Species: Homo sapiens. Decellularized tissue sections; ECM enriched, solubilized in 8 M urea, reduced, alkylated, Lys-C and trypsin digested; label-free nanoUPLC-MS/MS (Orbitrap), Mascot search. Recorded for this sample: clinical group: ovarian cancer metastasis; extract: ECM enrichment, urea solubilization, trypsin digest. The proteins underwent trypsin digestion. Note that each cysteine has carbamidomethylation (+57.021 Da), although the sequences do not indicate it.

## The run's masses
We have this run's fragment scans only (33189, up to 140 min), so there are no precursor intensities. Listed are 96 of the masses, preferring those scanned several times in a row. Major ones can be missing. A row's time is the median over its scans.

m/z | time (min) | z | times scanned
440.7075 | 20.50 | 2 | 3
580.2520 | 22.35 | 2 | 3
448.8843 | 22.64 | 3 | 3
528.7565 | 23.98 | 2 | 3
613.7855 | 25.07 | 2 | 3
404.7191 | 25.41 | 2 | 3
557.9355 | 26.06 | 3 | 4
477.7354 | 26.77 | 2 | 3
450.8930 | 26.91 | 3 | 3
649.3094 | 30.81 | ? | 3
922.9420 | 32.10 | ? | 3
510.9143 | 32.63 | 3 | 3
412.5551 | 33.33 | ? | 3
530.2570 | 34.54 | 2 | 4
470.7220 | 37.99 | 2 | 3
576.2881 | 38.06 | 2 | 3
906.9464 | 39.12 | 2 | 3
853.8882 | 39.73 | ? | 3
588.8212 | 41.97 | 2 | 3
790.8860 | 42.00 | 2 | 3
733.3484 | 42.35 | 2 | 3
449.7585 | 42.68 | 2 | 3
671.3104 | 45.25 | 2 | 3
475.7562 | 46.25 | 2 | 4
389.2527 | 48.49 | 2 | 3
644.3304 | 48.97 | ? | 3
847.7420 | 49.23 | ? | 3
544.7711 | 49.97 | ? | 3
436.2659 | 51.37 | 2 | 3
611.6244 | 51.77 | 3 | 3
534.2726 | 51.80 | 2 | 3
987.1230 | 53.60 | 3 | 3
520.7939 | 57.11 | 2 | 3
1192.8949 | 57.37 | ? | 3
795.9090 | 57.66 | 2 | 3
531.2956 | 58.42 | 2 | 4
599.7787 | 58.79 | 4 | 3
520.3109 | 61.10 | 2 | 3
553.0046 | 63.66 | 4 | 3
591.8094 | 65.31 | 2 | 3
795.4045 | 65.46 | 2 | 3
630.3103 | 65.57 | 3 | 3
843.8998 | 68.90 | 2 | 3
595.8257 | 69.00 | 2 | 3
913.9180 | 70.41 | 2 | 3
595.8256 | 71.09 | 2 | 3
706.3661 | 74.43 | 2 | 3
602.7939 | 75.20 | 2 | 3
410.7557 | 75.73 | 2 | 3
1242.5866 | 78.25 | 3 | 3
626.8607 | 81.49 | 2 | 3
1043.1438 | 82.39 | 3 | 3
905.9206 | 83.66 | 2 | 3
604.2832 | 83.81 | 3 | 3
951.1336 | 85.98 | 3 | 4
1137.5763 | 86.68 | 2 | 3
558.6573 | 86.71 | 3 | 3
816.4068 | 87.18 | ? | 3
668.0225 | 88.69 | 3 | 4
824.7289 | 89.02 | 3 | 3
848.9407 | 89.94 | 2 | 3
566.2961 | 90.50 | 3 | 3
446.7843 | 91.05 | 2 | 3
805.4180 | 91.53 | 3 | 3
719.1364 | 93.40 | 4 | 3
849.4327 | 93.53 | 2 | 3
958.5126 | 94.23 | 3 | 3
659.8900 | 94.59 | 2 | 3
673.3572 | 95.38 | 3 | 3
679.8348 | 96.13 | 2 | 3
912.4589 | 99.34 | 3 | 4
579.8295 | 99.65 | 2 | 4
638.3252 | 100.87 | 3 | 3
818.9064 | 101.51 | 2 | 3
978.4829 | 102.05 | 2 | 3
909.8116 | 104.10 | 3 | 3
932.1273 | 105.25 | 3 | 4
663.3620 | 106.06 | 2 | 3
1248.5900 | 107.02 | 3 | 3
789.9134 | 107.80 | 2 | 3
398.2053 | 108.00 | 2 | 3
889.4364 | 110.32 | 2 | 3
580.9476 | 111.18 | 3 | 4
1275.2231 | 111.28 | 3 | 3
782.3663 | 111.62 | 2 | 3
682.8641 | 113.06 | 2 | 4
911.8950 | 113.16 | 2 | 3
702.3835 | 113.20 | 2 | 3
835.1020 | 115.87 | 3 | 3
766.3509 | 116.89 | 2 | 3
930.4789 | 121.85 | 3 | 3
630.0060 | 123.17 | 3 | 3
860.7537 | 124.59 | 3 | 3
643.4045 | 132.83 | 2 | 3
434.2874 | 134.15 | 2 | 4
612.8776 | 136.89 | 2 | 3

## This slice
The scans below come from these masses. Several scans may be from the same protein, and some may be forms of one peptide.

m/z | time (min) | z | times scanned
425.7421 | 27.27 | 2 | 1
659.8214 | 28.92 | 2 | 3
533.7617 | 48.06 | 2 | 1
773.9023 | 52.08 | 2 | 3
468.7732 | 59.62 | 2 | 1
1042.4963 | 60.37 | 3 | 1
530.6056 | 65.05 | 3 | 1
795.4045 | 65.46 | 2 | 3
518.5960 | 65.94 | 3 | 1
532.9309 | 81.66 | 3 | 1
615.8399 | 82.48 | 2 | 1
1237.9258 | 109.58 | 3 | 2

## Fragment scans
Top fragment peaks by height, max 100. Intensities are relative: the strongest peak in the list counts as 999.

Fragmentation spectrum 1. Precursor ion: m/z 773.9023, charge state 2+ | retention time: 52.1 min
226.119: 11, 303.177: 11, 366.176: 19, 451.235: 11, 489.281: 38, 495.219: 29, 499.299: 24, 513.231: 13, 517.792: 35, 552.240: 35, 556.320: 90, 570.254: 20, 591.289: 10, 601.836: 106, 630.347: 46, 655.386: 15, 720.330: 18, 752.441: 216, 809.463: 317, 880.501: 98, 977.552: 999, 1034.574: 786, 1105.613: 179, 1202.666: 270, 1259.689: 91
Peak labels: {"y3": 303.177, "y5": 499.299, "y6": 556.320, "y7": 655.386, "y8": 752.441, "y9": 809.463, "y10": 880.501, "y11": 977.552, "y11^2": 489.281, "y12": 1034.574, "y12^2": 517.792, "y13": 1105.613, "y14": 1202.666, "y14^2": 601.836, "y15": 1259.689, "y15^2": 630.347, "b6": 513.231, "b7": 570.254, "b6-H2O": 495.219, "b7-H2O": 552.240, "b9-H2O": 720.330, "internal GPA": 226.119}
Sequence: GETGPAGPAGPVGPVGAR (99%)

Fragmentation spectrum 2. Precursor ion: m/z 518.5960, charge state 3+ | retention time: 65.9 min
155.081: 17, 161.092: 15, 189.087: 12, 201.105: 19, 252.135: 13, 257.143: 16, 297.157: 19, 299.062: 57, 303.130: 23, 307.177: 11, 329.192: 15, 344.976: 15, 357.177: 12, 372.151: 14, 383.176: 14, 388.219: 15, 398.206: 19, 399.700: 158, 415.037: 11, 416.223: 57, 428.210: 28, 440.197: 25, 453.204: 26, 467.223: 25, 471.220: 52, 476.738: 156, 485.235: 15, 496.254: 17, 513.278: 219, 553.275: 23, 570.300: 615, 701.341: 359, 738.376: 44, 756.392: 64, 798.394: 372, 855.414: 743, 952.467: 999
Peak labels: {"y3": 329.192, "y4": 416.223, "y5": 513.278, "y5^2": 257.143, "y6": 570.300, "y7": 701.341, "y8": 798.394, "y8^2": 399.700, "y9": 855.414, "y9^2": 428.210, "y10": 952.467, "y10^2": 476.738, "b2": 189.087, "b4": 303.130, "b9": 756.392, "y5-NH3": 496.254, "y6-NH3": 553.275, "b5-H2O": 398.206, "b6-H2O": 485.235, "b9-H2O": 738.376, "a2": 161.092, "internal PG": 155.081, "internal PGP": 252.135, "internal PGPM": 383.176, "internal PGPMG": 440.197}
Sequence: STGGISVPGPMGPSGPR (99%)

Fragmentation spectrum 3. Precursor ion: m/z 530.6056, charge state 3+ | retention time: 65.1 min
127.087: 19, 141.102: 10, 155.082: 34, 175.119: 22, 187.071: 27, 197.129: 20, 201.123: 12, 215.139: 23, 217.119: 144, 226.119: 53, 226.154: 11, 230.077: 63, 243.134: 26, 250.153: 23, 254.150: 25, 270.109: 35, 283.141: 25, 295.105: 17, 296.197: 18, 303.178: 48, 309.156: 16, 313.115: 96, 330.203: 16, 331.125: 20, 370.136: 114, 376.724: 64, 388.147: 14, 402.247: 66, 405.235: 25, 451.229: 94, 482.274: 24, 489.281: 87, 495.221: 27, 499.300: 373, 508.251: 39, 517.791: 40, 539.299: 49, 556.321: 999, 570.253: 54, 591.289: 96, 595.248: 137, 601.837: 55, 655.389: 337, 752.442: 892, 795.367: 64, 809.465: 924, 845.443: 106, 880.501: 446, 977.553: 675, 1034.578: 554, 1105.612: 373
Against scan 1, this peptide measures about 43.00 Da heavier. Shared peaks include that scan's y9, y10, y11, y11^2, y12, y12^2, y13 and y14^2.
Peak labels: {"y1": 175.119, "y3": 303.178, "y4": 402.247, "y5": 499.300, "y5^2": 250.153, "y6": 556.321, "y7": 655.389, "y8": 752.442, "y8^2": 376.724, "y9": 809.465, "y9^2": 405.235, "y10": 880.501, "y11": 977.553, "y11^2": 489.281, "y12": 1034.578, "y12^2": 517.791, "y13": 1105.612, "y14^2": 601.837, "b2": 230.077, "b3": 331.125, "b4": 388.147, "y5-NH3": 482.274, "y6-NH3": 539.299, "b3-H2O": 313.115, "b4-H2O": 370.136, "b7-H2O": 595.248, "internal GP-CO": 127.087, "internal GP": 155.082, "internal PV": 197.129, "internal GPA": 226.119, "internal GPV": 254.150, "internal GPAG": 283.141, "internal PAGPAG": 451.229}
Sequence: (carb)-GETGPAGPAGPVGPVGAR (80%); else anything else (20%)

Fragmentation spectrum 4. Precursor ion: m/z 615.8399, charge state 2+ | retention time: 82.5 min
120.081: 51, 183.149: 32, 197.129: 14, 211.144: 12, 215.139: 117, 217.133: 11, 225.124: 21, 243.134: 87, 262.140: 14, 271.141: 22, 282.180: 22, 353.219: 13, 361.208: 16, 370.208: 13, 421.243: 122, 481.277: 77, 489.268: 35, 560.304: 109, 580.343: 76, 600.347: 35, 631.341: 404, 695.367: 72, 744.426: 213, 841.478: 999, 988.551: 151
Peak labels: {"y2": 262.140, "y3": 361.208, "y4": 489.268, "y5": 560.304, "y6": 631.341, "y7": 744.426, "y8": 841.478, "y8^2": 421.243, "y9": 988.551, "b2": 243.134, "b2-H2O": 225.124, "a2": 215.139, "internal PI-CO": 183.149, "internal PI": 211.144, "internal AAQ": 271.141, "internal PIA": 282.180, "internal PIAA": 353.219, "internal AAQV": 370.208, "internal PIAAQ": 481.277, "internal PIAAQV": 580.343, "immonium F": 120.081}
Sequence: ELFPIAAQVDK (99%)

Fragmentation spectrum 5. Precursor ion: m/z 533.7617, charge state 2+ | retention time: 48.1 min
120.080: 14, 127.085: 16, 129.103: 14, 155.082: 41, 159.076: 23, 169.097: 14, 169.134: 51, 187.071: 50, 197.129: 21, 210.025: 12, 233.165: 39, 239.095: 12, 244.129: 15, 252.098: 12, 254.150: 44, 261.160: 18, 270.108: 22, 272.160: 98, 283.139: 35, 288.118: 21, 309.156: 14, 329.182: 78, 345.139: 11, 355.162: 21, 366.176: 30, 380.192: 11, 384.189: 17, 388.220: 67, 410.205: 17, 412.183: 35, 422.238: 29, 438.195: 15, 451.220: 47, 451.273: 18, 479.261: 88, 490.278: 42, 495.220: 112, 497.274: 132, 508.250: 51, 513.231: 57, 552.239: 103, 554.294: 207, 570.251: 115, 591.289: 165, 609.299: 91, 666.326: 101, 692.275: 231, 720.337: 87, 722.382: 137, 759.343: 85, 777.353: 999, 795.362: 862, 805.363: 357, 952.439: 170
Relative to scan 1, this peptide measures about 480.28 Da lighter. The peaks in common include that scan's b6 and b7. Shifted by that mass: scan 1's y8 to 272.160 (y3 here), y9 to 329.182 (y4 here), y11 to 497.274 (y6 here), y12 to 554.294 (y7 here), y14 to 722.382 (y9 here).
Peak labels: {"y3": 272.160, "y4": 329.182, "y6": 497.274, "y7": 554.294, "y9": 722.382, "b2": 187.071, "b3": 288.118, "b4": 345.139, "b6": 513.231, "b7": 570.251, "b10": 795.362, "y3-H2O": 254.150, "b3-H2O": 270.108, "b6-H2O": 495.220, "b7-H2O": 552.239, "b9-H2O": 720.337, "b10-H2O": 777.353, "a2": 159.076, "internal GP-CO": 127.085, "internal GP": 155.082, "internal PA": 169.097, "internal PV-CO": 169.134, "internal PV": 197.129, "internal GPAG": 283.139, "internal PAGPV": 422.238}
Sequence: GETGPAGPAGPVG (99%)

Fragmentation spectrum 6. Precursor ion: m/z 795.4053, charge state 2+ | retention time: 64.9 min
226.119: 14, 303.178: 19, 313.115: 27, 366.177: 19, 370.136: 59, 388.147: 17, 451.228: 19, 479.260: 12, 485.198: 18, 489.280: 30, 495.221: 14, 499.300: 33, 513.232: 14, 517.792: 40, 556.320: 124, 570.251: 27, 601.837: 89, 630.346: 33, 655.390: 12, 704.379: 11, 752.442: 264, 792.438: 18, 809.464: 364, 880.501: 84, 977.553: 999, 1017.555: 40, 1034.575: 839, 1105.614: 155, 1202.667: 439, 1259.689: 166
Relative to scan 1, the neutral mass is about 43.01 Da heavier. Recurring here: that scan's y11^2, y12, y12^2, y13, y14, y14^2, y15 and y15^2.
Peak labels: {"y3": 303.178, "y5": 499.300, "y6": 556.320, "y7": 655.390, "y8": 752.442, "y9": 809.464, "y10": 880.501, "y11": 977.553, "y11^2": 489.280, "y12": 1034.575, "y12^2": 517.792, "y13": 1105.614, "y14": 1202.667, "y14^2": 601.837, "y15": 1259.689, "y15^2": 630.346, "b4": 388.147, "b5": 485.198, "y9-NH3": 792.438, "y12-NH3": 1017.555, "b3-H2O": 313.115, "b4-H2O": 370.136, "internal GPA": 226.119, "internal PAGPAG": 451.228, "internal PAGPVG": 479.260}
Sequence: (carb)-GETGPAGPAGPVGPVGAR (85%); else anything else (15%)

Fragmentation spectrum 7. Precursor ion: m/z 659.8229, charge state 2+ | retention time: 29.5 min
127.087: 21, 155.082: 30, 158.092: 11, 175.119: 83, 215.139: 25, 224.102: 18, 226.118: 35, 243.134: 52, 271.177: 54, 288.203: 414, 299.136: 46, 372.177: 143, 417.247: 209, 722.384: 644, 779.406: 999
Peak labels: {"y8": 722.384, "y9": 779.406, "b2": 155.082, "b4": 299.136, "b3-H2O": 224.102, "a2": 127.087}
Sequence: GPSGP(ox)QGP(ox)GGPPGPK (20%); else GPSGP(ox)QGPGGPP(ox)GPK (20%); else anything else (60%)
Positional isomers that this scan does not fully resolve.

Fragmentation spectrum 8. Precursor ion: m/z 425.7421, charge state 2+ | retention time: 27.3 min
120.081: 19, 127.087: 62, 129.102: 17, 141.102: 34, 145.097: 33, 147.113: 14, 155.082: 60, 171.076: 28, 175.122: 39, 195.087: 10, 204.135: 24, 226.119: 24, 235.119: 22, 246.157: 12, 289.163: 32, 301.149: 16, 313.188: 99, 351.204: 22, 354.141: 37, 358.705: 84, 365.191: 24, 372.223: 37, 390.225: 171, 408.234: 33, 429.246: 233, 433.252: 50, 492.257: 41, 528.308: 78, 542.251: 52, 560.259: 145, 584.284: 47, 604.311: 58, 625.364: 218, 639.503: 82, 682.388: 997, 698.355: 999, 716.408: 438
Peak labels: {"y1": 147.113, "y2": 204.135, "y4": 372.223, "y5": 429.246, "y6": 528.308, "y7": 625.364, "y7^2": 313.188, "y8": 682.388, "y9^2": 390.225, "b3": 226.119, "y1-H2O": 129.102, "a2": 141.102, "internal PG-CO": 127.087, "internal PG": 155.082, "internal PGPV": 351.204}
Sequence: APGPVGPAGK (99%)

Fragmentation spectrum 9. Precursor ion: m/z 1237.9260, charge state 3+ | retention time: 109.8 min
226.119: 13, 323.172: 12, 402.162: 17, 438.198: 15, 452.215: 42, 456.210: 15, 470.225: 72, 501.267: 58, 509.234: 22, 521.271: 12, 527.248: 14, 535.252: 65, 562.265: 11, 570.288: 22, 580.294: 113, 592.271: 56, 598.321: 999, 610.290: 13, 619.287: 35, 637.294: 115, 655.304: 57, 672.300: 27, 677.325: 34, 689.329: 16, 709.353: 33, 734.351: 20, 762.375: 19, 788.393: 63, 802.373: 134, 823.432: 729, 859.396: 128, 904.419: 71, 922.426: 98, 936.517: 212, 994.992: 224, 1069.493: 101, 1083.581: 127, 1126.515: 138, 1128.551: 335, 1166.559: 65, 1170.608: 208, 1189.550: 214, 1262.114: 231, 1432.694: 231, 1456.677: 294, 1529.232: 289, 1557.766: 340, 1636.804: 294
Peak labels: {"y4": 501.267, "y5": 598.321, "y7": 823.432, "y8": 936.517, "y9": 1083.581, "y10": 1170.608, "y14": 1636.804, "y18^2": 994.992, "y21^2": 1128.551, "y24^2": 1262.114, "y30^2": 1529.232, "b5": 402.162, "b8": 655.304, "b11": 922.426, "b14": 1189.550, "b17": 1456.677, "y6-NH3": 709.353, "b8-H2O": 637.294, "b9-H2O": 734.351, "b11-H2O": 904.419, "internal PQ": 226.119, "internal PQP": 323.172, "internal P(ox)GP(ox)PG": 438.198, "internal PPQE": 452.215, "internal PVGPP(ox)G": 521.271, "internal PP(ox)GP(ox)PG": 535.252, "internal PQPPQE": 677.325}
Sequence: TGDAGPVGPP(ox)GP(ox)PGP(ox)PGP(ox)PGPPSAGFDFSFLPQPPQEK (20%); else TGDAGPVGP(ox)PGPP(ox)GP(ox)PGP(ox)PGPPSAGFDFSFLPQPPQEK (5%); else TGDAGPVGP(ox)PGP(ox)PGPP(ox)GP(ox)PGPPSAGFDFSFLPQPPQEK (5%); else TGDAGPVGP(ox)PGP(ox)PGP(ox)PGPP(ox)GPPSAGFDFSFLPQPPQEK (5%); else anything else (65%)
Positional isomers that this scan does not fully resolve.

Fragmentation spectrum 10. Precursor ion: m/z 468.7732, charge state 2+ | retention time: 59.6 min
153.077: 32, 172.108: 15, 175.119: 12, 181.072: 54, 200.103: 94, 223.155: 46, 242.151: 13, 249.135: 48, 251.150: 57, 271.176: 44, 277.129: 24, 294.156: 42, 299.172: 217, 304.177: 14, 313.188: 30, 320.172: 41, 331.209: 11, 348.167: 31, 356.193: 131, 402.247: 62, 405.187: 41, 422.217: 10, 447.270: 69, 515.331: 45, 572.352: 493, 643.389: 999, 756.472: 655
Peak labels: {"y1": 175.119, "y3": 331.209, "y4": 402.247, "y5": 515.331, "y6": 572.352, "y7": 643.389, "y8": 756.472, "b1": 181.072, "b2": 294.156, "b4": 422.217, "a1": 153.077, "internal LAG": 242.151, "internal AGLA": 313.188}
Sequence: (carb)-HLAGLAVGR (90%)

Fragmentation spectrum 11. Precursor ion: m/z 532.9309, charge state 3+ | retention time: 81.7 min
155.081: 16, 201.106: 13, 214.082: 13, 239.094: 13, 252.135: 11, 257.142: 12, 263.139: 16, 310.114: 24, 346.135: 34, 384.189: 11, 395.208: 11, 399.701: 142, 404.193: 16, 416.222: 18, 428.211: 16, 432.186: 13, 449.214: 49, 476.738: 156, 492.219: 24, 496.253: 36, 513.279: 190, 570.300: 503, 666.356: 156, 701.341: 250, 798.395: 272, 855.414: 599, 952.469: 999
Relative to scan 2, the neutral mass is about 43.00 Da heavier. Shared peaks include scan 2's y6, y7, y8, y8^2, y9, y9^2, y10 and y10^2. Shifted by that mass: scan 2's b4 to 346.135.
Peak labels: {"y4": 416.222, "y5": 513.279, "y5^2": 257.142, "y6": 570.300, "y7": 701.341, "y8": 798.395, "y8^2": 399.701, "y9": 855.414, "y9^2": 428.211, "y10": 952.469, "y10^2": 476.738, "b4": 346.135, "y5-NH3": 496.253, "b2-H2O": 214.082, "internal PG": 155.081, "internal PGP": 252.135}
Sequence: (carb)-STGGISVPGPMGPSGPR (85%); else anything else (15%)

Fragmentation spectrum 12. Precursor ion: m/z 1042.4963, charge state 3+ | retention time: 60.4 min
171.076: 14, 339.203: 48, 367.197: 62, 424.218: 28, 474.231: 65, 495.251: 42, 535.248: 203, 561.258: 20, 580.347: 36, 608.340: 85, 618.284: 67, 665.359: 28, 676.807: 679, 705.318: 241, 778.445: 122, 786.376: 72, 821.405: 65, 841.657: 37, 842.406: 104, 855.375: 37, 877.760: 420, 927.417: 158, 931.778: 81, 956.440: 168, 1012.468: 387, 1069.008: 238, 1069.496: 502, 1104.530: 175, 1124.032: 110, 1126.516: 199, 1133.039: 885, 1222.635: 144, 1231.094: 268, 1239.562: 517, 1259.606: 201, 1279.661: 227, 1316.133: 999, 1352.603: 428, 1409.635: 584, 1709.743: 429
Peak labels: {"y8^2": 474.231, "b10": 1352.603, "b10^2": 676.807, "b6-H2O": 842.406, "b15-NH3^2": 1012.468}
Sequence: EWLRFQEAEYKFFEHHSTWAQAQR with an M+1 precursor (40%); else MSDEEARQSGGSSQAGVVTVSDVQELM(ox)RR (5%); else anything else (55%)
Another sequence also explains some of the peaks.

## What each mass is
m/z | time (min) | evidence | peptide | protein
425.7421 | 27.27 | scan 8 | APGPVGPAGK | COL1A1
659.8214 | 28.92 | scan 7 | GPSGP(ox)QGP(ox)GGPPGPK (only a guess) | COL1A1, if the peptide is right
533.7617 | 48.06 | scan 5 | GETGPAGPAGPVG | COL1A1
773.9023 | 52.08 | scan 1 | GETGPAGPAGPVGPVGAR | COL1A1
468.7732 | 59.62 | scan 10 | (carb)-HLAGLAVGR | EMILIN1
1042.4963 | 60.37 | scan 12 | EWLRFQEAEYKFFEHHSTWAQAQR with an M+1 precursor (only a guess) | MRC2, if the peptide is right
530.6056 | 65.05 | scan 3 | (carb)-GETGPAGPAGPVGPVGAR (uncertain) | COL1A1, if the peptide is right
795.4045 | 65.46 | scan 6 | (carb)-GETGPAGPAGPVGPVGAR | COL1A1
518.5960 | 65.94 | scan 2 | STGGISVPGPMGPSGPR | COL1A1
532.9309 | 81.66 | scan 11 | (carb)-STGGISVPGPMGPSGPR | COL1A1
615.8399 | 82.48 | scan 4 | ELFPIAAQVDK | ACADS
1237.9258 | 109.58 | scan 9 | TGDAGPVGPP(ox)GP(ox)PGP(ox)PGP(ox)PGPPSAGFDFSFLPQPPQEK (only a guess) | COL1A1, if the peptide is right

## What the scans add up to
- Scans 1, 2, 5, 6, 8 and 11: 4 peptides of Collagen alpha-1(I) chain (COL1A1, P02452). These scans cover residues 171-187, 1053-1062 and 1067-1084 of its 1464 residues. Scans 3, 7 and 9 may belong here too.